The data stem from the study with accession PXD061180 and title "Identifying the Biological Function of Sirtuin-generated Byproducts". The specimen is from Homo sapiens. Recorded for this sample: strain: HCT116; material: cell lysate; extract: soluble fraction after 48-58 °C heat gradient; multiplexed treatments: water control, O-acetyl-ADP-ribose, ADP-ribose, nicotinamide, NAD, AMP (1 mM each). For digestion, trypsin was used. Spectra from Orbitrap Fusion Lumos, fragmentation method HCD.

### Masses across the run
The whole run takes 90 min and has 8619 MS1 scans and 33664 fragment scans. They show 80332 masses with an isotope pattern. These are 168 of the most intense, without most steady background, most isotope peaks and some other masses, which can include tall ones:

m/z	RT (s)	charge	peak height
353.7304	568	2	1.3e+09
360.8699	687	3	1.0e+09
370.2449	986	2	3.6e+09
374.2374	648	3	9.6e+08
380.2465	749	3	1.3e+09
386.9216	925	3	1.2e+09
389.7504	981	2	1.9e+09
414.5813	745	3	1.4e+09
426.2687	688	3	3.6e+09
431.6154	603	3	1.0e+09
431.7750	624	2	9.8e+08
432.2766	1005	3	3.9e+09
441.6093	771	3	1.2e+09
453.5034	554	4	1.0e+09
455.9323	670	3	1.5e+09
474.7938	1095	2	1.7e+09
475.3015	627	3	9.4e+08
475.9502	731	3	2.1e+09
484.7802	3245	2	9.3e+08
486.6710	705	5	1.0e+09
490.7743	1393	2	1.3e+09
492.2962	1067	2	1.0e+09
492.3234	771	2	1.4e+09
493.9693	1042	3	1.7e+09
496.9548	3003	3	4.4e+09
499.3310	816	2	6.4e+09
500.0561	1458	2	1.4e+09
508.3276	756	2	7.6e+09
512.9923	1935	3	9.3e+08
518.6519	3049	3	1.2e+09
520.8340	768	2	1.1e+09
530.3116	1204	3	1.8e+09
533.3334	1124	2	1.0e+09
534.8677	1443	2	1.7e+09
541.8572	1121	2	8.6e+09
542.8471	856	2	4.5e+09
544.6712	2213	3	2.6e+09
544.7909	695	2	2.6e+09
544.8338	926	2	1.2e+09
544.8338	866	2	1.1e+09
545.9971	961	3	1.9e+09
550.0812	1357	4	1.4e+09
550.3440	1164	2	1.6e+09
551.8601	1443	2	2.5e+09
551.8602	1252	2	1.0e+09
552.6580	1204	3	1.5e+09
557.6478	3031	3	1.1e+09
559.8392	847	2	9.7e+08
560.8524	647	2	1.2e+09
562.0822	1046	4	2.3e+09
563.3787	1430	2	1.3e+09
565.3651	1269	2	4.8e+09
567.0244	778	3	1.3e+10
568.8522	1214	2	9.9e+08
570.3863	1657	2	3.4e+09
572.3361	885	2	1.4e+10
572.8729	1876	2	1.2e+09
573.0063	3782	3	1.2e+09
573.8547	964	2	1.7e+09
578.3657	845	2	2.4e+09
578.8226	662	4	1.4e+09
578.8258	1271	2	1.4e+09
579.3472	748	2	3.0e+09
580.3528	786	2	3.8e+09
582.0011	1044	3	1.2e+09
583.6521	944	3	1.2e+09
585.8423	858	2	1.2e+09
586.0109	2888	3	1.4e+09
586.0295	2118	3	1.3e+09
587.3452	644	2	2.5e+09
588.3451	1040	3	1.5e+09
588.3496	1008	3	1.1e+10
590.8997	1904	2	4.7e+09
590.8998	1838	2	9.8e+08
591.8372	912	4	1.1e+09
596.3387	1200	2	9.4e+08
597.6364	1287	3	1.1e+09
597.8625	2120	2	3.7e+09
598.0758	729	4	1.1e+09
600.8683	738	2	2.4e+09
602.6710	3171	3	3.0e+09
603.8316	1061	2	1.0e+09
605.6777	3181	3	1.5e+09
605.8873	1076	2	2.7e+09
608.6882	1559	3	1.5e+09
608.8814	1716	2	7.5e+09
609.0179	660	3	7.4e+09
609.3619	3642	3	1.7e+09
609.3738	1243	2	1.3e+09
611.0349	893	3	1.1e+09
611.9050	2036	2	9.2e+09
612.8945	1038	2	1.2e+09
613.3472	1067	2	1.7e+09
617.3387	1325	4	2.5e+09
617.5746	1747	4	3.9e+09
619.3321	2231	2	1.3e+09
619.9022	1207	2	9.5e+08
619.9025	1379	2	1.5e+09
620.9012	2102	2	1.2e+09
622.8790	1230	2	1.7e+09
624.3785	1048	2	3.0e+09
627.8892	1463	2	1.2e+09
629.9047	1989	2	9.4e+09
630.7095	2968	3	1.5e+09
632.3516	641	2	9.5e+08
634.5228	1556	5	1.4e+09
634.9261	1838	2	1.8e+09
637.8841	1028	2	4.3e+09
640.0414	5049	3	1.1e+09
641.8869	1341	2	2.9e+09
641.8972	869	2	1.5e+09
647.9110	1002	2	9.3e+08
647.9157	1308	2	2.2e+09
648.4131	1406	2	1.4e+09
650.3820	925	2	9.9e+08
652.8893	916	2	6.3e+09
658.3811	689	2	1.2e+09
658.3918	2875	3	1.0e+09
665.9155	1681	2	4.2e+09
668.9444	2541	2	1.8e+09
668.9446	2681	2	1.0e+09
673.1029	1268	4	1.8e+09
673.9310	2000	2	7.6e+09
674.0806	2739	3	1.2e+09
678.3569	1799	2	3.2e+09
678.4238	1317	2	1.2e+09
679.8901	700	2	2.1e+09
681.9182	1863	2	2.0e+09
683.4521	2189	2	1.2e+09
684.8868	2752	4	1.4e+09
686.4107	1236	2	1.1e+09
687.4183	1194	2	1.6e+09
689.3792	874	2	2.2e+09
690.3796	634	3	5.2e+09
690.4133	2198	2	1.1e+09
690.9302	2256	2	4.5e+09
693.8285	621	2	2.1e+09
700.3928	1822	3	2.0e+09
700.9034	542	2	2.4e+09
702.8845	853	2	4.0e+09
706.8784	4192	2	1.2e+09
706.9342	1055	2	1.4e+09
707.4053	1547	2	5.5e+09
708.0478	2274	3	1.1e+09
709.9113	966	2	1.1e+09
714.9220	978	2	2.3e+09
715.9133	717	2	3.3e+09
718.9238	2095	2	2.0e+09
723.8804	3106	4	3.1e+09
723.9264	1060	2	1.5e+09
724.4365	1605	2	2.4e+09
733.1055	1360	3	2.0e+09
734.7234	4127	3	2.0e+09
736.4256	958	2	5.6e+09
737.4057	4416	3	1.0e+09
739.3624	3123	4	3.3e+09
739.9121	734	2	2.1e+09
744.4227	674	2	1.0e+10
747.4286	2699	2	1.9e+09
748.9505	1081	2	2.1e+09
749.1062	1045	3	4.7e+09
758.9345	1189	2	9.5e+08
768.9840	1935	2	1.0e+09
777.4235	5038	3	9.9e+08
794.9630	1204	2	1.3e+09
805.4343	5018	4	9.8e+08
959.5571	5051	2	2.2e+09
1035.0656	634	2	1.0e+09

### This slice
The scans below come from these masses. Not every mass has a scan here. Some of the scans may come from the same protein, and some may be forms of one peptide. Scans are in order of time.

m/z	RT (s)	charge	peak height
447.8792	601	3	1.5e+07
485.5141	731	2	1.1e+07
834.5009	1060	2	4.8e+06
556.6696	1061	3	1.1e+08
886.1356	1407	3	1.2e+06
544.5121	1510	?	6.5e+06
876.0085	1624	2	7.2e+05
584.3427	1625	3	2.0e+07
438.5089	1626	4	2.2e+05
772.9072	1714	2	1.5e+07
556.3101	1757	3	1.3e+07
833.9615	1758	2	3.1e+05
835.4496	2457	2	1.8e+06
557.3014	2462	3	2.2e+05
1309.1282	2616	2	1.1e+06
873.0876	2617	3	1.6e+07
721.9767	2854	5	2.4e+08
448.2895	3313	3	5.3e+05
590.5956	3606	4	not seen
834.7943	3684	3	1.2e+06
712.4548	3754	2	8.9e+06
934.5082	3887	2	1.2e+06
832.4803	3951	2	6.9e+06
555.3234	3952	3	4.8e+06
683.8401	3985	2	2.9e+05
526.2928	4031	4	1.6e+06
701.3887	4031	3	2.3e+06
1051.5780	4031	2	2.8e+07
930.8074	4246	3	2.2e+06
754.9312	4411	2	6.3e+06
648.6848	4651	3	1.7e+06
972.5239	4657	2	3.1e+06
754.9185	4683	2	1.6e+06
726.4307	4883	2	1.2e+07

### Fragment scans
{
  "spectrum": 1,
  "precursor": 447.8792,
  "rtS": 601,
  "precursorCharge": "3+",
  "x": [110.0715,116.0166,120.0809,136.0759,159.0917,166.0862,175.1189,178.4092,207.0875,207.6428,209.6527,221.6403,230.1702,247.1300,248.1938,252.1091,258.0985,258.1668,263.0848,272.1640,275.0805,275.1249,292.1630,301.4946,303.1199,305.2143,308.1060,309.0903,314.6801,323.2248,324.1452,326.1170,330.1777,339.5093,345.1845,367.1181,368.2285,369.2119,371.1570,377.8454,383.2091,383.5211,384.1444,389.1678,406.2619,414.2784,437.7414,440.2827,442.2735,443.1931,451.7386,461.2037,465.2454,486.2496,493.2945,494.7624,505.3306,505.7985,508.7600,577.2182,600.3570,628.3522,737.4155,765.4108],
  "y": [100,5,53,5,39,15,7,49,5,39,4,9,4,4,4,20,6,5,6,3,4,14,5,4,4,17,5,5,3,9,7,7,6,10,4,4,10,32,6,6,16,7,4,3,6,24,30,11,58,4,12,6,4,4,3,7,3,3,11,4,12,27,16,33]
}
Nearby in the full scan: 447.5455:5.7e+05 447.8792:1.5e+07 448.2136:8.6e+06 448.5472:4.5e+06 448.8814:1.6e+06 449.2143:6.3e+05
Annotation: 166.0862 is y1 +F, 326.1170 is y2 +C[+57.0215], 577.2182 is y4 +HN, 442.2735 is b1 +[+304.2071]-H, 221.6403 is b1++, 628.3522 is b2 +W, 314.6801 is b2++, 765.4108 is b3 +H, 383.2091 is b3++, 451.7386 is b4++ +H, 508.7600 is b5++ +N, 308.1060 is y2-H2O, 414.2784 is a1, 600.3570 is a2, 737.4155 is a3, 247.1300 is internal-HH-CO, 252.1091 is internal-HN, 275.0805 is internal-NC[+57.0215], 275.1249 is internal-HH, 324.1452 is internal-WH, 389.1678 is internal-HHN, 461.2037 is internal-WHH, 110.0715 is Imm-H, 120.0809 is Imm-F, 159.0917 is Imm-W, 305.2143 is cleaved tag
Candidates, best first:
1. [+304.2071]-HWHHNC[+57.0215]F: 0.95
Source protein: Four and a half LIM domains protein 3 (FHL3, Q13643)

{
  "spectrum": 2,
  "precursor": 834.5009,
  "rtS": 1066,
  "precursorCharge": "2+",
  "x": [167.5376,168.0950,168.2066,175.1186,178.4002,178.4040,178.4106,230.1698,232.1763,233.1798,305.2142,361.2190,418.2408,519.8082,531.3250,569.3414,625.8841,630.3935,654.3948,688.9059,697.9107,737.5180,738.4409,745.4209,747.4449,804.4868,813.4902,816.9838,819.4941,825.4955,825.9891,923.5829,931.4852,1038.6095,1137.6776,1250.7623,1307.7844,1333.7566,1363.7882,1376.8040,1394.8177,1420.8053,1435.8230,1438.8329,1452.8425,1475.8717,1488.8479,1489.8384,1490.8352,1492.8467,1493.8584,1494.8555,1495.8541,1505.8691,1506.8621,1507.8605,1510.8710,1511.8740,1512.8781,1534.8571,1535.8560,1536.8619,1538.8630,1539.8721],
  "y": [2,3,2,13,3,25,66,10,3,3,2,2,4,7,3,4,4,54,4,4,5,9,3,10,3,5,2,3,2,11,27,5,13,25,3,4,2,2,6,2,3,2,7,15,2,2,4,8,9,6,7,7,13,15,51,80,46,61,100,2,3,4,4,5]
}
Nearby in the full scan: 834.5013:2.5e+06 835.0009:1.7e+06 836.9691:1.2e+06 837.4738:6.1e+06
Annotation: 175.1186 is y1 +R, 361.2190 is y3 +SV, 418.2408 is y4 +G, 531.3250 is y5 +L, 630.3935 is y6 +V, 745.4209 is y7 +D, 931.4852 is y9 +GE, 737.5180 is b1 +[+304.2071]-K[+304.2071], 923.5829 is b3 +GE, 1038.6095 is b4 +D, 1137.6776 is b5 +V, 569.3414 is b5++, 1250.7623 is b6 +L, 625.8841 is b6++, 1307.7844 is b7 +G, 654.3948 is b7++, 1394.8177 is b8 +S, 697.9107 is b8++, 747.4449 is b9++ +V, 1376.8040 is b8-H2O, 688.9059 is b8-H2O++, 1475.8717 is b9-H2O, 738.4409 is b9-H2O++, 825.4955 is p-H2O++, 825.9891 is p-NH3++, 305.2142 is cleaved tag
Candidates, best first:
1. [+304.2071]-K[+304.2071]GEDVLGSVR: 0.99
Source protein: Methionine--tRNA ligase, cytoplasmic (MARS1, P56192)

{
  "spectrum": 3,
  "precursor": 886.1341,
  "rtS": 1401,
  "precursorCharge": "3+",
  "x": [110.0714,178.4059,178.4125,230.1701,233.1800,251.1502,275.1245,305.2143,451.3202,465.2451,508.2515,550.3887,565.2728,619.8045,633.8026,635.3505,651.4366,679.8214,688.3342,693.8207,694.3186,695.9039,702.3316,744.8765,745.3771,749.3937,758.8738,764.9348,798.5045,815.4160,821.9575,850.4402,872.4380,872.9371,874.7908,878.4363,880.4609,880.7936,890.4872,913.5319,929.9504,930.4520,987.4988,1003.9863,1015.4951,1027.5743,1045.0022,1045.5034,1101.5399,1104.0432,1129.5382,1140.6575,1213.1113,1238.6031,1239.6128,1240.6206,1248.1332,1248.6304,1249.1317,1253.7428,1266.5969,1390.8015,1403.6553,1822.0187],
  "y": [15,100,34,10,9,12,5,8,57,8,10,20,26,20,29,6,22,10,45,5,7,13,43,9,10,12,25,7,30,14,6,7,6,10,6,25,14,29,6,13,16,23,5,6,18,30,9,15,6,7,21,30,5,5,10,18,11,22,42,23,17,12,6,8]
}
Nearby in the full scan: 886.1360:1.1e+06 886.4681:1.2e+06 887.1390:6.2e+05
Annotation: 451.3202 is y1 +K[+304.2071], 550.3887 is y2 +V, 651.4366 is y3 +T, 798.5045 is y4 +F, 913.5319 is y5 +D, 1027.5743 is y6 +N, 1140.6575 is y7 +I, 1253.7428 is y8 +L, 1390.8015 is y9 +H, 695.9039 is y9++, 465.2451 is b1 +[+304.2071]-C[+57.0215], 635.3505 is b3 +GL, 749.3937 is b4 +N, 878.4363 is b5 +E, 1015.4951 is b6 +H, 508.2515 is b6++, 1129.5382 is b7 +N, 565.2728 is b7++, 1266.5969 is b8 +H, 633.8026 is b8++, 1403.6553 is b9 +H, 702.3316 is b9++, 758.8738 is b10++ +L, 815.4160 is b11++ +I, 872.4380 is b12++ +N, 929.9504 is b13++ +D, 693.8207 is b9-NH3++, 1045.0022 is b15-H2O++, 1045.5034 is b15-NH3++, 850.4402 is a5, 987.4988 is a6, 1101.5399 is a7, 1238.6031 is a8, 880.4609 is p-NH3+++, 251.1502 is internal-HL, 275.1245 is internal-HH, 110.0714 is Imm-H, 305.2143 is cleaved tag, 694.3186 is b9-NH3++ iso1, 872.9371 is b12++ iso1, 880.7936 is p-NH3+++ iso1, 930.4520 is b13++ iso1
Candidates, best first:
1. [+304.2071]-C[+57.0215]GLNEHNHHLINDFTVK[+304.2071]: 0.99
Source protein: C-terminal-binding protein 1 (CTBP1, Q13363)

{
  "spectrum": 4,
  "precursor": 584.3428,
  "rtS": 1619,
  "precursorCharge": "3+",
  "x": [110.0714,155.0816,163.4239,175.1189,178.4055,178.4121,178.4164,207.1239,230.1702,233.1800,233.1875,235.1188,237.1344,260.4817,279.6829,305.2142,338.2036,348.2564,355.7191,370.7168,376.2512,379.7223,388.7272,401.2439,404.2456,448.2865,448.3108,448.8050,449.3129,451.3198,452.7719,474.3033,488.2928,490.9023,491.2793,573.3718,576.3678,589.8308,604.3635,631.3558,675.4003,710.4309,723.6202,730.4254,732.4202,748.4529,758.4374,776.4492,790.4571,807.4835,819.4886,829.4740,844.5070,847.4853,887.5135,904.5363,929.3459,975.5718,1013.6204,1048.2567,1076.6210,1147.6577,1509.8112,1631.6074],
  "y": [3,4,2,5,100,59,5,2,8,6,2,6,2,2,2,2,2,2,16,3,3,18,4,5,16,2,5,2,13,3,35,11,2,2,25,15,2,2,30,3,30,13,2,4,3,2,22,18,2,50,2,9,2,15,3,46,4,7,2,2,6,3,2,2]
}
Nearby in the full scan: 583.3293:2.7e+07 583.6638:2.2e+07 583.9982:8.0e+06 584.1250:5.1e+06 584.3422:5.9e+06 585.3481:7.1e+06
Annotation: 175.1189 is y1 +R, 474.3033 is y4 +TVV, 573.3718 is y5 +V, 710.4309 is y6 +H, 355.7191 is y6++, 807.4835 is y7 +P, 404.2456 is y7++, 904.5363 is y8 +P, 452.7719 is y8++, 975.5718 is y9 +A, 488.2928 is y9++, 1076.6210 is y10 +T, 1147.6577 is y11 +A, 376.2512 is b1 +[+304.2071]-A, 491.2793 is b2 +D, 604.3635 is b3 +L, 675.4003 is b4 +A, 776.4492 is b5 +T, 847.4853 is b6 +A, 589.8308 is b9++ +PPH, 790.4571 is y7-NH3, 887.5135 is y8-NH3, 758.4374 is b5-H2O, 829.4740 is b6-H2O, 348.2564 is a1, 576.3678 is a3, 748.4529 is a5, 819.4886 is a6, 207.1239 is internal-PH-CO, 235.1188 is internal-PH, 237.1344 is internal-HV, 631.3558 is internal-PPHVTV, 110.0714 is Imm-H, 305.2142 is cleaved tag
Candidates, best first:
1. [+304.2071]-ADLATAPPHVTVVR: 0.99
Source protein: Leucine-rich repeat-containing protein 47 (LRRC47, Q8N1G4)

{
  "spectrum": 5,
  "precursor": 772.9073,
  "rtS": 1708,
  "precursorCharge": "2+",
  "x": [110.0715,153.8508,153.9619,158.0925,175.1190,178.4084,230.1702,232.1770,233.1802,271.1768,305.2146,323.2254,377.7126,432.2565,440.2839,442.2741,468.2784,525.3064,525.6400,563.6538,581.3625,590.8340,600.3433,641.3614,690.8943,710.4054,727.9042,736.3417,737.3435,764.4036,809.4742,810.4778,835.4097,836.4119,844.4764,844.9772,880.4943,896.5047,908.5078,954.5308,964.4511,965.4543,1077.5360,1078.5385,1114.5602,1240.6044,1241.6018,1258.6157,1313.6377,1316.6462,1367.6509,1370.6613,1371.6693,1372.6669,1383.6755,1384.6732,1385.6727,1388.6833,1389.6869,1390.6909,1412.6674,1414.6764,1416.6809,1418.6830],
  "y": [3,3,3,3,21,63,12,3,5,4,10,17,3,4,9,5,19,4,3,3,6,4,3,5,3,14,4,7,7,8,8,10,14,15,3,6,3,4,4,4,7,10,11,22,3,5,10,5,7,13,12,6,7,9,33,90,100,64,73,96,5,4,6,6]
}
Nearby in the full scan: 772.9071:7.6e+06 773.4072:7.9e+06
Annotation: 175.1190 is y1 +R, 432.2565 is y4 +GSL, 736.3417 is y7 +SGC[+57.0215], 835.4097 is y8 +V, 964.4511 is y9 +E, 1077.5360 is y10 +L, 468.2784 is b1 +[+304.2071]-Y, 581.3625 is b2 +L, 710.4054 is b3 +E, 809.4742 is b4 +V, 896.5047 is b5 +S, 158.0925 is y1-NH3, 271.1768 is y2-NH3, 440.2839 is a1, 305.2146 is cleaved tag
Candidates, best first:
1. [+304.2071]-YLEVSGC[+57.0215]GSLR: 0.90
Source protein: Leucine-rich repeat-containing protein 47 (LRRC47, Q8N1G4)

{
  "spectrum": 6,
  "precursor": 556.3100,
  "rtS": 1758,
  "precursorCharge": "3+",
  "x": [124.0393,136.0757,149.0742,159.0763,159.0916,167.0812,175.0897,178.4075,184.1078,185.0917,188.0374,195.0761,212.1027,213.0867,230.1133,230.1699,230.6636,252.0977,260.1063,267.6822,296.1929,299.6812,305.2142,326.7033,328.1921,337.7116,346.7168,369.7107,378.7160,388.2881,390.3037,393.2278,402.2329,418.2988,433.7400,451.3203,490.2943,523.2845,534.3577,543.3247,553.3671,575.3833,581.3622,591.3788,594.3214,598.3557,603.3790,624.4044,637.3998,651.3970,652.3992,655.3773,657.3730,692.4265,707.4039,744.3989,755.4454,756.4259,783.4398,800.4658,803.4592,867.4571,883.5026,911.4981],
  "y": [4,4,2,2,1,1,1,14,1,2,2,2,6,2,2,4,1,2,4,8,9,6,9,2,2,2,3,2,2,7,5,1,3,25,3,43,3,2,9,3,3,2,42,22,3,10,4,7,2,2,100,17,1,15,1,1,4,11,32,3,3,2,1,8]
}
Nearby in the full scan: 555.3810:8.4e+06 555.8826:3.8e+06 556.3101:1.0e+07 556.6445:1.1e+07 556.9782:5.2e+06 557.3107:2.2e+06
Annotation: 451.3203 is y1 +K[+304.2071], 598.3557 is y2 +M[+15.9949], 299.6812 is y2++, 655.3773 is y3 +G, 328.1921 is y3++, 756.4259 is y4 +T, 378.7160 is y4++, 418.2988 is b1 +[+304.2071]-L, 581.3622 is b2 +Y, 652.3992 is b3 +A, 783.4398 is b4 +M, 911.4981 is b5 +Q, 534.3577 is y2-CH4SO, 267.6822 is y2-CH4SO++, 591.3788 is y3-CH4SO, 296.1929 is y3-CH4SO++, 692.4265 is y4-CH4SO, 346.7168 is y4-CH4SO++, 369.7107 is y4-H2O++, 867.4571 is y5-NH3, 433.7400 is y5-H2O++, 390.3037 is a1, 553.3671 is a2, 624.4044 is a3, 755.4454 is a4, 883.5026 is a5, 159.0763 is internal-TG, 212.1027 is internal-QT-H2O, 230.1133 is internal-QT, 260.1063 is internal-MQ, 136.0757 is Imm-Y, 305.2142 is cleaved tag
Candidates, best first:
1. [+304.2071]-LYAMQTGM[+15.9949]K[+304.2071]: 0.99
Source protein: Vacuolar protein sorting-associated protein VTA1 homolog (VTA1, Q9NP79)

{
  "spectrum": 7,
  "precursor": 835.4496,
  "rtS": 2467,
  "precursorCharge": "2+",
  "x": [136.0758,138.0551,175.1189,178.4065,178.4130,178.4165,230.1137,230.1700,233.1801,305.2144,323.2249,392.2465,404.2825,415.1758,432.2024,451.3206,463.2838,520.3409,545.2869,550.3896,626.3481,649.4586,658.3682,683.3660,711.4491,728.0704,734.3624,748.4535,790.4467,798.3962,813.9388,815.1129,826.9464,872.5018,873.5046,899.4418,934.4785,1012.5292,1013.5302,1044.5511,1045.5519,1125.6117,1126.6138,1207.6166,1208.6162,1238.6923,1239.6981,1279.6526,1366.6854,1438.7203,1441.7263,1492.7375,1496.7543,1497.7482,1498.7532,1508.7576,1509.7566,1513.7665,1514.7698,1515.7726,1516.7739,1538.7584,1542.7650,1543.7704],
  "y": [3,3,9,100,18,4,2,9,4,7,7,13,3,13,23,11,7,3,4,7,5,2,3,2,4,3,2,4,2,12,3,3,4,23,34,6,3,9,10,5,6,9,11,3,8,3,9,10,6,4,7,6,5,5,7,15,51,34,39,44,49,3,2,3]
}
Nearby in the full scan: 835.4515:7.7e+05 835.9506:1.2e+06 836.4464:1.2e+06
Annotation: 175.1189 is y1 +R, 432.2024 is y3 +PC[+57.0215], 545.2869 is y4 +I, 658.3682 is y5 +I, 872.5018 is y7 +TI, 1044.5511 is y9 +GD, 1207.6166 is y10 +Y, 392.2465 is b1 +[+304.2071]-S, 463.2838 is b2 +A, 626.3481 is b3 +Y, 683.3660 is b4 +G, 798.3962 is b5 +D, 899.4418 is b6 +T, 1012.5292 is b7 +I, 1125.6117 is b8 +I, 1238.6923 is b9 +I, 415.1758 is y3-NH3, 136.0758 is Imm-Y, 305.2144 is cleaved tag, 1013.5302 is b7 iso1, 1045.5519 is y9 iso1, 1126.6138 is b8 iso1
Candidates, best first:
1. [+304.2071]-SAYGDTIIIPC[+57.0215]R: 0.99
Source protein: CD166 antigen (ALCAM, Q13740)

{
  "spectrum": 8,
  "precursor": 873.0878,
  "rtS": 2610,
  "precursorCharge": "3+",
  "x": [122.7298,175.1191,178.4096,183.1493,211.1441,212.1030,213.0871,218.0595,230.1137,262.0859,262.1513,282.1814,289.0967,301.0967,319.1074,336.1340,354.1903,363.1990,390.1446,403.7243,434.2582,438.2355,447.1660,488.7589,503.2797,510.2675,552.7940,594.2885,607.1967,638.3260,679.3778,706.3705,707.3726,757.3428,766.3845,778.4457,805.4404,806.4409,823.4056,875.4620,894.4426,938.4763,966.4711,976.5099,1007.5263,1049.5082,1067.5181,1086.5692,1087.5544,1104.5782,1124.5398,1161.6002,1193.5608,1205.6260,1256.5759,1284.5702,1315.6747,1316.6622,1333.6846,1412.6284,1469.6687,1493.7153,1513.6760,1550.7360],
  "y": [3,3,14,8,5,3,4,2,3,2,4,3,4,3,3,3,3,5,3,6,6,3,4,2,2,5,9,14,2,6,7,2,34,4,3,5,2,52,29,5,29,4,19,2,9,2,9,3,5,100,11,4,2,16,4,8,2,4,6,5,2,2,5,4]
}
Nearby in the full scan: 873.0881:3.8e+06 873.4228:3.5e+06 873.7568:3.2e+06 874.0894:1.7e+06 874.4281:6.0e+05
Annotation: 175.1191 is y1 +R, 262.1513 is y2 +S, 363.1990 is y3 +T, 510.2675 is y4 +F, 638.3260 is y5 +Q, 766.3845 is y6 +Q, 823.4056 is y7 +G, 894.4426 is y8 +A, 1007.5263 is y9 +L, 1104.5782 is y10 +P, 552.7940 is y10++, 1205.6260 is y11 +T, 1333.6846 is y12 +Q, 1493.7153 is y13 +C[+57.0215], 1550.7360 is y14 +G, 434.2582 is b1 +[+304.2071]-E, 594.2885 is b2 +C[+57.0215], 707.3726 is b3 +L, 806.4409 is b4 +V, 966.4711 is b5 +C[+57.0215], 1067.5181 is b6 +T, 1124.5398 is b7 +G, 1284.5702 is b8 +C[+57.0215], 1412.6284 is b9 +Q, 1513.6760 is b10 +T, 1086.5692 is y10-H2O, 1087.5544 is y10-NH3, 1315.6747 is y12-H2O, 1316.6622 is y12-NH3, 1049.5082 is b6-H2O, 679.3778 is a3, 778.4457 is a4, 938.4763 is a5, 1256.5759 is a8, 183.1493 is internal-PL-CO, 211.1441 is internal-PL, 212.1030 is internal-QT-H2O, 218.0595 is internal-GC[+57.0215], 230.1137 is internal-QT, 262.0859 is internal-C[+57.0215]T, 282.1814 is internal-PLA, 289.0967 is internal-C[+57.0215]Q, 301.0967 is internal-C[+57.0215]TG-H2O, 319.1074 is internal-C[+57.0215]TG, 390.1446 is internal-C[+57.0215]QT, 447.1660 is internal-TGC[+57.0215]Q
Candidates, best first:
1. [+304.2071]-EC[+57.0215]LVC[+57.0215]TGC[+57.0215]QTPLAGQQFTSR: 0.99
Source protein: Four and a half LIM domains protein 3 (FHL3, Q13643)

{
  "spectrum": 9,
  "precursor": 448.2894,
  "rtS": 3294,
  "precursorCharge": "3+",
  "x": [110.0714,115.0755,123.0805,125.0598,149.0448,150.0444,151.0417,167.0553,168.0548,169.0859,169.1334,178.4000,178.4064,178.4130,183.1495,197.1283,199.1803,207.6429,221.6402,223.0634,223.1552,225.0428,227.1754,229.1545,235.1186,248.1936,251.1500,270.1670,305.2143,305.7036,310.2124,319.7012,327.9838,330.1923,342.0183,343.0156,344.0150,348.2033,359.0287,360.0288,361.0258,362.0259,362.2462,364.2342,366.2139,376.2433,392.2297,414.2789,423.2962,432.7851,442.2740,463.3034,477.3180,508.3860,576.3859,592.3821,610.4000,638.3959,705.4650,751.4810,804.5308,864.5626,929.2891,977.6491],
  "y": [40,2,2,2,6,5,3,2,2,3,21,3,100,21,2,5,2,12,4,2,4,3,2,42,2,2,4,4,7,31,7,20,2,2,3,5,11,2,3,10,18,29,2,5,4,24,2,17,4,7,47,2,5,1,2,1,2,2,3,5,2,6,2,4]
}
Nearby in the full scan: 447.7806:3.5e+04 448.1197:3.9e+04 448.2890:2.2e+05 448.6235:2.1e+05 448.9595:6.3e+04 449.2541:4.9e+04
Annotation: 229.1545 is y2 +PL, 366.2139 is y3 +H, 592.3821 is y5 +LL, 705.4650 is y6 +L, 804.5308 is y7 +V, 442.2740 is b1 +[+304.2071]-H, 221.6402 is b1++, 270.1670 is b2++ +P, 638.3959 is b3 +V, 319.7012 is b3++, 751.4810 is b4 +L, 376.2433 is b4++, 864.5626 is b5 +L, 432.7851 is b5++, 977.6491 is b6 +L, 348.2033 is y3-H2O, 414.2789 is a1, 610.4000 is a3, 310.2124 is internal-PVL, 364.2342 is internal-LLH, 423.2962 is internal-PVLL, 477.3180 is internal-LLLH, 110.0714 is Imm-H, 305.2143 is cleaved tag
Candidates, best first:
1. [+304.2071]-HPVLLLHPL: 0.99
Source protein: Bifunctional 3'-phosphoadenosine 5'-phosphosulfate synthase 2 (PAPSS2, O95340)

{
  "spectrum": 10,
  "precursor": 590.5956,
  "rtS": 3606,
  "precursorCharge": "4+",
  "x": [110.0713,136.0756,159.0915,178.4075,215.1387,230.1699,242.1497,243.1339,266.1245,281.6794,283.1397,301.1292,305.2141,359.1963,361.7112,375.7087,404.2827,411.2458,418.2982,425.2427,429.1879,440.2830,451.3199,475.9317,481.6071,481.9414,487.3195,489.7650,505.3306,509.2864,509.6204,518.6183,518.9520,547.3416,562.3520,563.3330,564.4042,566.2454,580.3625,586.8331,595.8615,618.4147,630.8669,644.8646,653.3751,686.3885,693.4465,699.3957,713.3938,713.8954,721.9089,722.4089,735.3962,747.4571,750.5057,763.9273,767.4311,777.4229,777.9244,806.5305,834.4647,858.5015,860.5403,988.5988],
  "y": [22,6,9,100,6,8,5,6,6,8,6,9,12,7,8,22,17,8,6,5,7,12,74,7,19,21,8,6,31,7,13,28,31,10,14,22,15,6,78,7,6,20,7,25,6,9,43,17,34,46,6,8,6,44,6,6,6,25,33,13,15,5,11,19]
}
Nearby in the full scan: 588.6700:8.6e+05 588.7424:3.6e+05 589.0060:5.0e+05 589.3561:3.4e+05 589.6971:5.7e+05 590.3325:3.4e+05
Annotation: 451.3199 is y1 +K[+304.2071], 580.3625 is y2 +E, 693.4465 is y3 +L, 806.5305 is y4 +L, 686.3885 is y8++, 404.2827 is b1 +[+304.2071]-V, 505.3306 is b2 +T, 618.4147 is b3 +L, 747.4571 is b4 +E, 860.5403 is b5 +L, 988.5988 is b6 +Q, 563.3330 is b7++ +H, 644.8646 is b8++ +Y, 713.3938 is b9++ +H, 475.9317 is b9+++, 777.4229 is b10++ +Q, 518.6183 is b10+++, 562.3520 is y2-H2O, 281.6794 is y2-H2O++, 487.3195 is b2-H2O, 215.1387 is internal-TL, 242.1497 is internal-LQ, 243.1339 is internal-LE, 266.1245 is internal-QH, 301.1292 is internal-HY, 429.1879 is internal-QHY, 566.2454 is internal-QHYH, 110.0713 is Imm-H, 136.0756 is Imm-Y, 305.2141 is cleaved tag, 518.9520 is b10+++ iso1, 713.8954 is b9++ iso1, 777.9244 is b10++ iso1
Candidates, best first:
1. [+304.2071]-VTLELQHYHQLLEK[+304.2071]: 0.99
Source protein: Methionine--tRNA ligase, cytoplasmic (MARS1, P56192)

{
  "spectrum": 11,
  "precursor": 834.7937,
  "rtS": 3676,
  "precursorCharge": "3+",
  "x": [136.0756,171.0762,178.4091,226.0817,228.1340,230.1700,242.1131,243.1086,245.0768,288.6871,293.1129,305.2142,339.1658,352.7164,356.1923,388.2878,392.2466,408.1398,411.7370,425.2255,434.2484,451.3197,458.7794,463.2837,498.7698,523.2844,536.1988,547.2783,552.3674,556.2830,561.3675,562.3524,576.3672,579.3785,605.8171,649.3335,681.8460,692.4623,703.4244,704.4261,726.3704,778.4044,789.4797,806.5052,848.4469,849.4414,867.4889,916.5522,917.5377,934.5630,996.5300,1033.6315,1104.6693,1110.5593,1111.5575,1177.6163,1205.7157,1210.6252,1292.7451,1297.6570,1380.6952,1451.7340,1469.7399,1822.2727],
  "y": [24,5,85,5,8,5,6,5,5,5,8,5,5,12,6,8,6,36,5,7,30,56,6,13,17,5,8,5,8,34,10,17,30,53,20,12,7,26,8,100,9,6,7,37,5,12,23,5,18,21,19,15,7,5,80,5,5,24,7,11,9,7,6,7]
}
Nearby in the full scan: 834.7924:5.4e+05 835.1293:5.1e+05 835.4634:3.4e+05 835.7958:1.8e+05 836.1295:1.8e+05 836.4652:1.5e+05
Annotation: 451.3197 is y1 +K[+304.2071], 579.3785 is y2 +Q, 692.4623 is y3 +L, 806.5052 is y4 +N, 934.5630 is y5 +Q, 1033.6315 is y6 +V, 1104.6693 is y7 +A, 1205.7157 is y8 +T, 1292.7451 is y9 +S, 392.2466 is b1 +[+304.2071]-S, 463.2837 is b2 +A, 576.3672 is b3 +L, 704.4261 is b4 +Q, 867.4889 is b5 +Y, 996.5300 is b6 +E, 1111.5575 is b7 +D, 1210.6252 is b8 +V, 1297.6570 is b9 +S, 1469.7399 is b11 +TA, 561.3675 is y2-H2O, 562.3524 is y2-NH3, 789.4797 is y4-NH3, 917.5377 is y5-NH3, 1380.6952 is b10-H2O, 1451.7340 is b11-H2O, 228.1340 is internal-VQ, 243.1086 is internal-QN, 245.0768 is internal-ED, 293.1129 is internal-YE, 356.1923 is internal-QNL, 408.1398 is internal-YED, 536.1988 is internal-QYED, 136.0756 is Imm-Y, 305.2142 is cleaved tag
Candidates, best first:
1. [+304.2071]-SALQYEDVSTAVQNLQK[+304.2071]: 0.99
Source protein: Vacuolar protein sorting-associated protein VTA1 homolog (VTA1, Q9NP79)

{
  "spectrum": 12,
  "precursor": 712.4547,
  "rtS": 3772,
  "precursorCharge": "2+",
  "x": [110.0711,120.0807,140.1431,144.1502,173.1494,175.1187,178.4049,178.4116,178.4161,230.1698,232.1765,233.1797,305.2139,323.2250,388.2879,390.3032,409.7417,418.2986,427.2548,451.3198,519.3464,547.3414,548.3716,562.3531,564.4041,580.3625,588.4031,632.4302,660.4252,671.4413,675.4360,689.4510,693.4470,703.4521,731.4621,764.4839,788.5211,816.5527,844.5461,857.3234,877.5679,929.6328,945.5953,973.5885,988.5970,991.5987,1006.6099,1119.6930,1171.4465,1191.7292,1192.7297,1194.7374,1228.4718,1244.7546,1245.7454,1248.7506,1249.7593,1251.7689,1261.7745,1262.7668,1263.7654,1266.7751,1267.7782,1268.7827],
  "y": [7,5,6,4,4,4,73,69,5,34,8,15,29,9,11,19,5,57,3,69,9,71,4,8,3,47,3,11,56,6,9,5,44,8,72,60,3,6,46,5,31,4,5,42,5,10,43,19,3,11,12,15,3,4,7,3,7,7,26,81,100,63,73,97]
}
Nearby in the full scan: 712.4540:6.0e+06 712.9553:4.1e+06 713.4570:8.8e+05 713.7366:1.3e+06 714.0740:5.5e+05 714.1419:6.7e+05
Annotation: 451.3198 is y1 +K[+304.2071], 580.3625 is y2 +E, 693.4470 is y3 +L, 764.4839 is y4 +A, 877.5679 is y5 +I, 1006.6099 is y6 +E, 418.2986 is b1 +[+304.2071]-L, 547.3414 is b2 +E, 660.4252 is b3 +I, 731.4621 is b4 +A, 844.5461 is b5 +L, 973.5885 is b6 +E, 562.3531 is y2-H2O, 675.4360 is y3-H2O, 988.5970 is y6-H2O, 390.3032 is a1, 519.3464 is a2, 632.4302 is a3, 816.5527 is a5, 945.5953 is a6, 703.4521 is p-H2O++, 427.2548 is internal-EIAL, 305.2139 is cleaved tag
Candidates, best first:
1. [+304.2071]-LEIALEK[+304.2071]: 0.90
Source protein: Golgin subfamily A member 1 (GOLGA1, Q92805)

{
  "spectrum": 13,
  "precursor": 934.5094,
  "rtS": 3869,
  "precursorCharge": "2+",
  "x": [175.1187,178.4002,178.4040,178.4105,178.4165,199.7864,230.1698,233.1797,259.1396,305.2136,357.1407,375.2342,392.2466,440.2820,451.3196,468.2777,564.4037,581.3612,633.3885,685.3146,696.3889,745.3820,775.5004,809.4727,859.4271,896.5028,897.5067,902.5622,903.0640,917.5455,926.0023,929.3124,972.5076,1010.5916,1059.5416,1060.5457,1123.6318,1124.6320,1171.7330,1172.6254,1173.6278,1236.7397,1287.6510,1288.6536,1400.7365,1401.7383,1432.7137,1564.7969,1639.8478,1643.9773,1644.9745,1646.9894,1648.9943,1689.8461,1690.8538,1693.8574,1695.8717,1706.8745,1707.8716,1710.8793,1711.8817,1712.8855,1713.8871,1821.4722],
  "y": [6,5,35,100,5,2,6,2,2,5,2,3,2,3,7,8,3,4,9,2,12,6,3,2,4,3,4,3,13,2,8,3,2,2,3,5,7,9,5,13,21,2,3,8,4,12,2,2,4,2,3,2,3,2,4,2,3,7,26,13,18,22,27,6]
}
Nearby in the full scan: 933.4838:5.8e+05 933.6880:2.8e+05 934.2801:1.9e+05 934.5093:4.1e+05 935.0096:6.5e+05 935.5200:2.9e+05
Annotation: 175.1187 is y1 +R, 375.2342 is y3 +VT, 745.3820 is y7, 859.4271 is y8 +N, 972.5076 is y9 +L, 1059.5416 is y10 +S, 1172.6254 is y11 +L, 1287.6510 is y12 +D, 1400.7365 is y13 +L, 468.2777 is b1 +[+304.2071]-Y, 581.3612 is b2 +L, 696.3889 is b3 +D, 809.4727 is b4 +L, 896.5028 is b5 +S, 1123.6318 is b7 +LN, 259.1396 is y2-NH3, 440.2820 is a1, 926.0023 is p-NH3++, 305.2136 is cleaved tag, 1124.6320 is b7 iso1
Candidates, best first:
1. [+304.2071]-YLDLSLNPSGEVTR: 0.99
Source protein: CD166 antigen (ALCAM, Q13740)

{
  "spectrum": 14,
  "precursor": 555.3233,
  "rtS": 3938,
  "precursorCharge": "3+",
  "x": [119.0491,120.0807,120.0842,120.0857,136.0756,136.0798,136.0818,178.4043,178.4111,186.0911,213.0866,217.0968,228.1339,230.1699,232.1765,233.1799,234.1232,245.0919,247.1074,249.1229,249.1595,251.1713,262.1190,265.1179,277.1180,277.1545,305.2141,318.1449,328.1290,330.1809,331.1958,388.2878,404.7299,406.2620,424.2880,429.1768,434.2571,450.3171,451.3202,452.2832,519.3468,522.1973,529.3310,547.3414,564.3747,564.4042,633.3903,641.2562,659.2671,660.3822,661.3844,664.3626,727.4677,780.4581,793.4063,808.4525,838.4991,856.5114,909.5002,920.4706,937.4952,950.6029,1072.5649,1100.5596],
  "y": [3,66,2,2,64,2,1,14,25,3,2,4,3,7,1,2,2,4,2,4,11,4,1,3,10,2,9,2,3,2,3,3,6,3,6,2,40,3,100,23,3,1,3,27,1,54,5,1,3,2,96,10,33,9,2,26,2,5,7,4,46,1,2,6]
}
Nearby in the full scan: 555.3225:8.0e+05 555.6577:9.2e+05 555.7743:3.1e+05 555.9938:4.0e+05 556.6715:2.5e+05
Annotation: 451.3202 is y1 +K[+304.2071], 564.4042 is y2 +L, 727.4677 is y3 +Y, 856.5114 is y4 +E, 434.2571 is b1 +[+304.2071]-E, 547.3414 is b2 +I, 661.3844 is b3 +N, 808.4525 is b4 +F, 937.4952 is b5 +E, 1100.5596 is b6 +Y, 838.4991 is y4-H2O, 529.3310 is b2-H2O, 920.4706 is b5-NH3, 406.2620 is a1, 519.3468 is a2, 633.3903 is a3, 780.4581 is a4, 909.5002 is a5, 1072.5649 is a6, 228.1339 is internal-IN, 234.1232 is internal-NF-CO, 249.1229 is internal-FE-CO, 249.1595 is internal-YL-CO, 262.1190 is internal-NF, 277.1180 is internal-FE, 277.1545 is internal-YL, 120.0807 is Imm-F, 136.0756 is Imm-Y, 305.2141 is cleaved tag
Candidates, best first:
1. [+304.2071]-EINFEYLK[+304.2071]: 0.99
Source protein: Golgin subfamily A member 1 (GOLGA1, Q92805)

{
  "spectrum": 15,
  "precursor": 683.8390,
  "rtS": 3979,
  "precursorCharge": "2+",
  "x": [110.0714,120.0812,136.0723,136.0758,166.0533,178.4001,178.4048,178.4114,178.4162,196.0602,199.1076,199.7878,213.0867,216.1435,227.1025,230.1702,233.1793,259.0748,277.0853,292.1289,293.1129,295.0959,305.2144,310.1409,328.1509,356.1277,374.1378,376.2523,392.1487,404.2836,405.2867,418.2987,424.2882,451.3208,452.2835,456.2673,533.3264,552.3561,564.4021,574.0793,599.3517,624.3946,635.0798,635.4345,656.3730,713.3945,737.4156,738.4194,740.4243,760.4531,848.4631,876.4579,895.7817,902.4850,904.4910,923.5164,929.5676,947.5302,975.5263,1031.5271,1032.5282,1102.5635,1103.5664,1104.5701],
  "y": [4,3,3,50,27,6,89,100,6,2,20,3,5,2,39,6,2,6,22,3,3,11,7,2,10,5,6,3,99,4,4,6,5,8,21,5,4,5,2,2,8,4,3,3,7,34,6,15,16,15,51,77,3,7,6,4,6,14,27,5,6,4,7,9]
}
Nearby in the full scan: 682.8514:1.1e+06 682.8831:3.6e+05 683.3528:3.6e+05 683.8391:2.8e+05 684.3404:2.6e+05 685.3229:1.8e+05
Annotation: 166.0533 is y1 +M[+15.9949], 295.0959 is y2 +E, 392.1487 is y3 +P, 452.2835 is b1 +[+304.2071]-F, 599.3517 is b2 +F, 656.3730 is b3 +G, 713.3945 is b4 +G, 876.4579 is b5 +Y, 975.5263 is b6 +V, 277.0853 is y2-H2O, 328.1509 is y3-CH4SO, 374.1378 is y3-H2O, 424.2882 is a1, 848.4631 is a5, 947.5302 is a6, 199.1076 is internal-PE-CO, 227.1025 is internal-PE, 120.0812 is Imm-F, 136.0758 is Imm-Y, 305.2144 is cleaved tag
Candidates, best first:
1. [+304.2071]-FFGGYVPEM[+15.9949]: 0.99
Source protein: Methionine--tRNA ligase, cytoplasmic (MARS1, P56192)

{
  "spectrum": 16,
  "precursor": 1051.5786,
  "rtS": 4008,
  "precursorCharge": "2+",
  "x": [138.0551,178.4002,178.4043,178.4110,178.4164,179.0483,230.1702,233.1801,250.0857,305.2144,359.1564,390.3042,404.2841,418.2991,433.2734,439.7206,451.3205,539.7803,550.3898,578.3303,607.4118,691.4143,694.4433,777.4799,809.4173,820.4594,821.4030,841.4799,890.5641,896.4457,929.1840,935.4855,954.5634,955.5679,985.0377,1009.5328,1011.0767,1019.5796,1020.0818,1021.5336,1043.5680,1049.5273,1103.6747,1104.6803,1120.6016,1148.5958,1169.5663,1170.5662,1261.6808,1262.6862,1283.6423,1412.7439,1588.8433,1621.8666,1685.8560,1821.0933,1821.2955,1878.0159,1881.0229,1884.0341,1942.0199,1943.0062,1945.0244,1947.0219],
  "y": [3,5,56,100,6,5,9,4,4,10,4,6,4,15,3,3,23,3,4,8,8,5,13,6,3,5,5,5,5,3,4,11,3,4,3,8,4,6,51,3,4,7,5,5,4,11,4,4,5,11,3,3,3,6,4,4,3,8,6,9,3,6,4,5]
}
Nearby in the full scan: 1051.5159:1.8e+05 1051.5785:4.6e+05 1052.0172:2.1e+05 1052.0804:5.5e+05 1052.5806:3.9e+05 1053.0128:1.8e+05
Annotation: 451.3205 is y1 +K[+304.2071], 550.3898 is y2 +V, 607.4118 is y3 +G, 694.4433 is y4 +S, 841.4799 is y5 +M[+15.9949], 954.5634 is y6 +L, 418.2991 is b1 +[+304.2071]-I, 578.3303 is b2 +C[+57.0215], 691.4143 is b3 +L, 820.4594 is b4 +E, 935.4855 is b5 +D, 1049.5273 is b6 +N, 1148.5958 is b7 +V, 1261.6808 is b8 +L, 777.4799 is y5-CH4SO, 890.5641 is y6-CH4SO, 1103.6747 is y8-CH4SO, 390.3042 is a1, 1021.5336 is a6, 1120.6016 is a7, 1019.5796 is p-CH4SO++, 305.2144 is cleaved tag, 1104.6803 is y8-CH4SO iso1
Candidates, best first:
1. [+304.2071]-IC[+57.0215]LEDNVLM[+15.9949]SGVK[+304.2071]: 0.99
Source protein: Protein FAM3C (FAM3C, Q92520)

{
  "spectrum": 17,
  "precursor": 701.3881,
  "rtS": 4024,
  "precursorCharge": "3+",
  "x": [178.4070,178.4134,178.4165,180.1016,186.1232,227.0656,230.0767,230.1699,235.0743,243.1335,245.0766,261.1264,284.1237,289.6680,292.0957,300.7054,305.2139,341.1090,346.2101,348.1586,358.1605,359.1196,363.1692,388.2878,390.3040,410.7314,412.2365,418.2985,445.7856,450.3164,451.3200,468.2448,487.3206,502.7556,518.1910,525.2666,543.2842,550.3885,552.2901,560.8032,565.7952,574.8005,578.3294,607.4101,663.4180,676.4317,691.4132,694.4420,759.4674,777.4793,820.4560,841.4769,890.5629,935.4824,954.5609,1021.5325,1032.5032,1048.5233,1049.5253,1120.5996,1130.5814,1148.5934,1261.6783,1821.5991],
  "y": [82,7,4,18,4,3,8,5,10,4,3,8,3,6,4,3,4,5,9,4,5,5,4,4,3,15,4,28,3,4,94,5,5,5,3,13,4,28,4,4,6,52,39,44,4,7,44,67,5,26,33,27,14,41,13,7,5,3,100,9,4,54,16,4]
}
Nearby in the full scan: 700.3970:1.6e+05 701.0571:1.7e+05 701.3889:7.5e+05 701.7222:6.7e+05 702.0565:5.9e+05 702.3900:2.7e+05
Same neutral mass as scan 16, at another charge and at about the same time. Shared peaks include scan 16's b7, b8, y1, y2, y3, y4, y5 and y6.
Annotation: 451.3200 is y1 +K[+304.2071], 550.3885 is y2 +V, 607.4101 is y3 +G, 694.4420 is y4 +S, 841.4769 is y5 +M[+15.9949], 954.5609 is y6 +L, 418.2985 is b1 +[+304.2071]-I, 578.3294 is b2 +C[+57.0215], 691.4132 is b3 +L, 820.4560 is b4 +E, 935.4824 is b5 +D, 1049.5253 is b6 +N, 1148.5934 is b7 +V, 1261.6783 is b8 +L, 676.4317 is y4-H2O, 777.4793 is y5-CH4SO, 412.2365 is y5-H2O++, 890.5629 is y6-CH4SO, 1032.5032 is b6-NH3, 1130.5814 is b7-H2O, 390.3040 is a1, 663.4180 is a3, 1021.5325 is a6, 1120.5996 is a7, 227.0656 is internal-ED-H2O, 230.0767 is internal-DN, 235.0743 is internal-M[+15.9949]S, 243.1335 is internal-LE, 245.0766 is internal-ED, 261.1264 is internal-LM[+15.9949], 292.0957 is internal-M[+15.9949]SG, 341.1090 is internal-EDN-H2O, 348.1586 is internal-LM[+15.9949]S, 358.1605 is internal-LED, 359.1196 is internal-EDN, 518.1910 is internal-C[+57.0215]LED, 305.2139 is cleaved tag
Candidates, best first:
1. [+304.2071]-IC[+57.0215]LEDNVLM[+15.9949]SGVK[+304.2071]: 0.99
Source protein: Protein FAM3C (FAM3C, Q92520)

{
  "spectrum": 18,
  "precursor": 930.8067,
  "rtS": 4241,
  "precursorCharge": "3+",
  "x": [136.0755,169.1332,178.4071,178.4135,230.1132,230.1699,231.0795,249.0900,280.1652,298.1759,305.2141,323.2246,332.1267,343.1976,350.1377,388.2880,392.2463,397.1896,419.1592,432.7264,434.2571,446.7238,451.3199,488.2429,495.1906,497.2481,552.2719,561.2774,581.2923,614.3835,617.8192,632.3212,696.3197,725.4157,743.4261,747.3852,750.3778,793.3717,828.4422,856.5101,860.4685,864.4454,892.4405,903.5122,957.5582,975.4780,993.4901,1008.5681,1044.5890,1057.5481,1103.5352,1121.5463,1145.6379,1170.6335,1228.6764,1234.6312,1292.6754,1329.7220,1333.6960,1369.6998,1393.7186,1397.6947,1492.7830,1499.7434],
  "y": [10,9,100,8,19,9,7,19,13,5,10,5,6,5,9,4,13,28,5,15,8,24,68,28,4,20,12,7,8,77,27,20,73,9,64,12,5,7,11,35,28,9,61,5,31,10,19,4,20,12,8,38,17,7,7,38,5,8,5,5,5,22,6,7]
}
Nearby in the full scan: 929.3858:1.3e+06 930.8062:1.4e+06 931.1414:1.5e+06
Annotation: 451.3199 is y1 +K[+304.2071], 614.3835 is y2 +Y, 743.4261 is y3 +E, 856.5101 is y4 +L, 957.5582 is y5 +T, 1044.5890 is y6 +S, 1145.6379 is y7 +T, 1292.6754 is y8 +M[+15.9949], 1393.7186 is y9 +T, 434.2571 is b1 +[+304.2071]-E, 581.2923 is b2 +M[+15.9949], 696.3197 is b3 +D, 793.3717 is b4 +P, 892.4405 is b5 +V, 993.4901 is b6 +T, 1121.5463 is b7 +Q, 1234.6312 is b8 +L, 1397.6947 is b9 +Y, 725.4157 is y3-H2O, 1228.6764 is y8-CH4SO, 1329.7220 is y9-CH4SO, 1492.7830 is y10-CH4SO, 632.3212 is b3-CH4SO, 828.4422 is b5-CH4SO, 975.4780 is b6-H2O, 1057.5481 is b7-CH4SO, 1103.5352 is b7-H2O, 1170.6335 is b8-CH4SO, 1333.6960 is b9-CH4SO, 864.4454 is a5, 1369.6998 is a9, 230.1132 is internal-TQ, 231.0795 is internal-TM[+15.9949]-H2O, 249.0900 is internal-TM[+15.9949], 280.1652 is internal-PVT-H2O, 298.1759 is internal-PVT, 332.1267 is internal-TM[+15.9949]T-H2O, 343.1976 is internal-TQL, 350.1377 is internal-TM[+15.9949]T, 136.0755 is Imm-Y, 305.2141 is cleaved tag
Candidates, best first:
1. [+304.2071]-EM[+15.9949]DPVTQLYTM[+15.9949]TSTLEYK[+304.2071]: 0.99
Source protein: CD166 antigen (ALCAM, Q13740)

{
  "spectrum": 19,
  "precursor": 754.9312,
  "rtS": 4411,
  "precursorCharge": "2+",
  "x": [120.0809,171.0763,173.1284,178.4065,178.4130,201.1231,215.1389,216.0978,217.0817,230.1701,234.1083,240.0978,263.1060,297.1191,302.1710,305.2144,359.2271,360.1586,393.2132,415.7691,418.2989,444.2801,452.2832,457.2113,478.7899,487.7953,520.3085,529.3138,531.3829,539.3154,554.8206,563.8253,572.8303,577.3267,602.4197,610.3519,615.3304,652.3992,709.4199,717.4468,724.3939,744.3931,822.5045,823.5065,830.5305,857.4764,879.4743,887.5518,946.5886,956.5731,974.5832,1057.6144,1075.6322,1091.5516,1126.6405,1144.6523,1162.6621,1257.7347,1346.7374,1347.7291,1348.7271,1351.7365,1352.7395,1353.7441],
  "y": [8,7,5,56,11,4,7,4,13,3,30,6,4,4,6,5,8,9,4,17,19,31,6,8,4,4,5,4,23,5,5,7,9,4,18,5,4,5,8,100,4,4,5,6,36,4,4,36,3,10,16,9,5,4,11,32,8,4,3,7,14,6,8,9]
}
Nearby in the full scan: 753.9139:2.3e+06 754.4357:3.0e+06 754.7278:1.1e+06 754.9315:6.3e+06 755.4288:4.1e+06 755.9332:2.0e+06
Annotation: 234.1083 is y2 +TN, 1091.5516 is y11, 418.2989 is b1 +[+304.2071]-L, 531.3829 is b2 +I, 602.4197 is b3 +A, 717.4468 is b4 +D, 830.5305 is b5 +L, 887.5518 is b6 +G, 974.5832 is b7 +S, 1075.6322 is b8 +T, 1162.6621 is b9 +S, 216.0978 is y2-H2O, 217.0817 is y2-NH3, 956.5731 is b7-H2O, 1057.6144 is b8-H2O, 1144.6523 is b9-H2O, 1257.7347 is b10-H2O, 946.5886 is a7, 173.1284 is internal-SI-CO, 201.1231 is internal-SI, 215.1389 is internal-IT, 302.1710 is internal-TSI, 305.2144 is cleaved tag
Candidates, best first:
1. [+304.2071]-LIADLGSTSITN: 0.99
Source protein: Protein FAM3C (FAM3C, Q92520)

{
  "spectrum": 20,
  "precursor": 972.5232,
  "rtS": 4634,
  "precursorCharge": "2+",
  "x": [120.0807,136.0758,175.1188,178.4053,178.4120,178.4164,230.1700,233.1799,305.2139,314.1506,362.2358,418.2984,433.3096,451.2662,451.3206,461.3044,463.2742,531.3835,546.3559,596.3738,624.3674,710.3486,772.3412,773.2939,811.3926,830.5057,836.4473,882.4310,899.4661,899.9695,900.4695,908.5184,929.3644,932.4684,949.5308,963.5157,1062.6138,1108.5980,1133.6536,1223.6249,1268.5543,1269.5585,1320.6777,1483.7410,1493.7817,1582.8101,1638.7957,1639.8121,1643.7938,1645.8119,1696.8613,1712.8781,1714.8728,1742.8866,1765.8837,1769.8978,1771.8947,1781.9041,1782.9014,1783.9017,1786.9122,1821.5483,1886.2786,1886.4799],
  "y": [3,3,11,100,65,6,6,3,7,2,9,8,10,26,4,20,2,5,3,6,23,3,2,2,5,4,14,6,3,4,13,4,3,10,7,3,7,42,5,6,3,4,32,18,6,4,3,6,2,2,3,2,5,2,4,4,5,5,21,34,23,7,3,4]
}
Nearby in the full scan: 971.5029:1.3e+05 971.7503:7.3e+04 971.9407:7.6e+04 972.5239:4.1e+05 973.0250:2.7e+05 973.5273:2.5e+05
Annotation: 175.1188 is y1 +R, 451.2662 is y3 +YL, 710.3486 is y6 +SGD, 811.3926 is y7 +T, 882.4310 is y8 +A, 1108.5980 is y10 +LL, 1223.6249 is y11 +D, 1320.6777 is y12 +P, 1483.7410 is y13 +Y, 1582.8101 is y14 +V, 362.2358 is b1 +[+304.2071]-G, 461.3044 is b2 +V, 624.3674 is b3 +Y, 836.4473 is b5 +PD, 949.5308 is b6 +L, 1062.6138 is b7 +L, 1133.6536 is b8 +A, 1493.7817 is b12, 433.3096 is a2, 596.3738 is a3, 963.5157 is p-H2O++, 136.0758 is Imm-Y, 305.2139 is cleaved tag
Candidates, best first:
1. [+304.2071]-GVYPDLLATSGDYLR: 0.99
Source protein: DDB1- and CUL4-associated factor 7 (DCAF7, P61962)

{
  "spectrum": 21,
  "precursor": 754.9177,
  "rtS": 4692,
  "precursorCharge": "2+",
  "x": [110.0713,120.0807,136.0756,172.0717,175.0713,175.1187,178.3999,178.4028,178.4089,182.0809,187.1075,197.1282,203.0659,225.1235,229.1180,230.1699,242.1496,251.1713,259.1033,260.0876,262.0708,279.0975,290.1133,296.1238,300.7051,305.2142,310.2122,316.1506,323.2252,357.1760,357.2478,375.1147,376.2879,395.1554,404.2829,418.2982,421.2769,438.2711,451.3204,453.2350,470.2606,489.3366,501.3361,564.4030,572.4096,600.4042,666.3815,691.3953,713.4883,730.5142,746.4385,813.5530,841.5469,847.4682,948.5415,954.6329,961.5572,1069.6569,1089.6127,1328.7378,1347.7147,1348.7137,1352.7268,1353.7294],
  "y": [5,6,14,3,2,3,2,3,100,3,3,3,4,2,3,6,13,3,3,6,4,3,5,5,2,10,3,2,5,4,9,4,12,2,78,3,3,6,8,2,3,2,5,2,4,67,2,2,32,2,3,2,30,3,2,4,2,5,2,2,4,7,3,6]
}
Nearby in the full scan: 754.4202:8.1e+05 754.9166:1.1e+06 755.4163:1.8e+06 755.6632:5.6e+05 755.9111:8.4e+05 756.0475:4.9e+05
Annotation: 182.0809 is y1 +Y, 296.1238 is y2 +N, 404.2829 is b1 +[+304.2071]-V, 501.3361 is b2 +P, 600.4042 is b3 +V, 713.4883 is b4 +L, 841.5469 is b5 +Q, 954.6329 is b6 +L, 1069.6569 is b7 +D, 279.0975 is y2-NH3, 376.2879 is a1, 572.4096 is a3, 813.5530 is a5, 172.0717 is internal-GN, 175.0713 is internal-DS-CO, 197.1282 is internal-PV, 203.0659 is internal-DS, 229.1180 is internal-LD, 242.1496 is internal-LQ, 259.1033 is internal-SGN, 260.0876 is internal-DSG, 310.2122 is internal-PVL, 316.1506 is internal-LDS, 357.1760 is internal-QLD, 438.2711 is internal-PVLQ, 470.2606 is internal-LQLD, 666.3815 is internal-PVLQLD, 136.0756 is Imm-Y, 305.2142 is cleaved tag
Candidates, best first:
1. [+304.2071]-VPVLQLDSGNY: 0.99
Source protein: Methionine--tRNA ligase, cytoplasmic (MARS1, P56192)

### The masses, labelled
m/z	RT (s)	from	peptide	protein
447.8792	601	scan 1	[+304.2071]-HWHHNC[+57.0215]F	FHL3
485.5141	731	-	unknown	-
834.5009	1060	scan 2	[+304.2071]-K[+304.2071]GEDVLGSVR	MARS1
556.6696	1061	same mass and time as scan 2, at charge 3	[+304.2071]-K[+304.2071]GEDVLGSVR	MARS1
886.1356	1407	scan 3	[+304.2071]-C[+57.0215]GLNEHNHHLINDFTVK[+304.2071]	CTBP1
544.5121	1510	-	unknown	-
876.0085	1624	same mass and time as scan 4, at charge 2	[+304.2071]-ADLATAPPHVTVVR	LRRC47
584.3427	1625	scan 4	[+304.2071]-ADLATAPPHVTVVR	LRRC47
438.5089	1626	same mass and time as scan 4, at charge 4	[+304.2071]-ADLATAPPHVTVVR	LRRC47
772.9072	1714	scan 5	[+304.2071]-YLEVSGC[+57.0215]GSLR	LRRC47
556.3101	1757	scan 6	[+304.2071]-LYAMQTGM[+15.9949]K[+304.2071]	VTA1
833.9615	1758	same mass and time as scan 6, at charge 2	[+304.2071]-LYAMQTGM[+15.9949]K[+304.2071]	VTA1
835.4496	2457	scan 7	[+304.2071]-SAYGDTIIIPC[+57.0215]R	ALCAM
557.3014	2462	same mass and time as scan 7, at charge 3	[+304.2071]-SAYGDTIIIPC[+57.0215]R	ALCAM
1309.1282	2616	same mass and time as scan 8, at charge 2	[+304.2071]-EC[+57.0215]LVC[+57.0215]TGC[+57.0215]QTPLAGQQFTSR	FHL3
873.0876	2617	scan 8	[+304.2071]-EC[+57.0215]LVC[+57.0215]TGC[+57.0215]QTPLAGQQFTSR	FHL3
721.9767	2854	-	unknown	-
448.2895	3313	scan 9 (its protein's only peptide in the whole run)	[+304.2071]-HPVLLLHPL	PAPSS2 (rests on one peptide)
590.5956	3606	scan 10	[+304.2071]-VTLELQHYHQLLEK[+304.2071]	MARS1
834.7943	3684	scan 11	[+304.2071]-SALQYEDVSTAVQNLQK[+304.2071]	VTA1
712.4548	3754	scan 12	[+304.2071]-LEIALEK[+304.2071]	GOLGA1
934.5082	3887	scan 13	[+304.2071]-YLDLSLNPSGEVTR	ALCAM
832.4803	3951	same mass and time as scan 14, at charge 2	[+304.2071]-EINFEYLK[+304.2071]	GOLGA1
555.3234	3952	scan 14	[+304.2071]-EINFEYLK[+304.2071]	GOLGA1
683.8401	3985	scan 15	[+304.2071]-FFGGYVPEM[+15.9949]	MARS1
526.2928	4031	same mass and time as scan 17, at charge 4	[+304.2071]-IC[+57.0215]LEDNVLM[+15.9949]SGVK[+304.2071]	FAM3C
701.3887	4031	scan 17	[+304.2071]-IC[+57.0215]LEDNVLM[+15.9949]SGVK[+304.2071]	FAM3C
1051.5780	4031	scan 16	[+304.2071]-IC[+57.0215]LEDNVLM[+15.9949]SGVK[+304.2071]	FAM3C
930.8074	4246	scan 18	[+304.2071]-EM[+15.9949]DPVTQLYTM[+15.9949]TSTLEYK[+304.2071]	ALCAM
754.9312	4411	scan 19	[+304.2071]-LIADLGSTSITN	FAM3C
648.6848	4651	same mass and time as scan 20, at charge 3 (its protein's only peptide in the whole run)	[+304.2071]-GVYPDLLATSGDYLR	DCAF7 (rests on one peptide)
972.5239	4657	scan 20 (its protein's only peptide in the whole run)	[+304.2071]-GVYPDLLATSGDYLR	DCAF7 (rests on one peptide)
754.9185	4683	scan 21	[+304.2071]-VPVLQLDSGNY	MARS1
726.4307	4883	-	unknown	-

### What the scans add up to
- Scans 1 and 8: 2 peptides of Four and a half LIM domains protein 3 (FHL3, Q13643). These scans cover residues 184-203 and 243-249 of its 280 residues.
- Scans 2, 10, 15 and 21: 4 peptides of Methionine--tRNA ligase, cytoplasmic (MARS1, P56192). These scans cover residues 48-58, 109-118, 664-672 and 685-698 of its 900 residues.
- Scans 4 and 5: 2 peptides of Leucine-rich repeat-containing protein 47 (LRRC47, Q8N1G4). These scans cover residues 54-64 and 570-583 of its 583 residues.
- Scans 6 and 11: 2 peptides of Vacuolar protein sorting-associated protein VTA1 homolog (VTA1, Q9NP79). These scans cover residues 40-48 and 281-297 of its 307 residues.
- Scans 7, 13 and 18: 3 peptides of CD166 antigen (ALCAM, Q13740). These scans cover residues 33-44, 191-208 and 331-344 of its 583 residues.
- Scans 12 and 14: 2 peptides of Golgin subfamily A member 1 (GOLGA1, Q92805). These scans cover residues 91-97 and 692-699 of its 767 residues.
- Scans 16, 17 and 19: 2 peptides of Protein FAM3C (FAM3C, Q92520). These scans cover residues 85-97 and 164-175 of its 227 residues.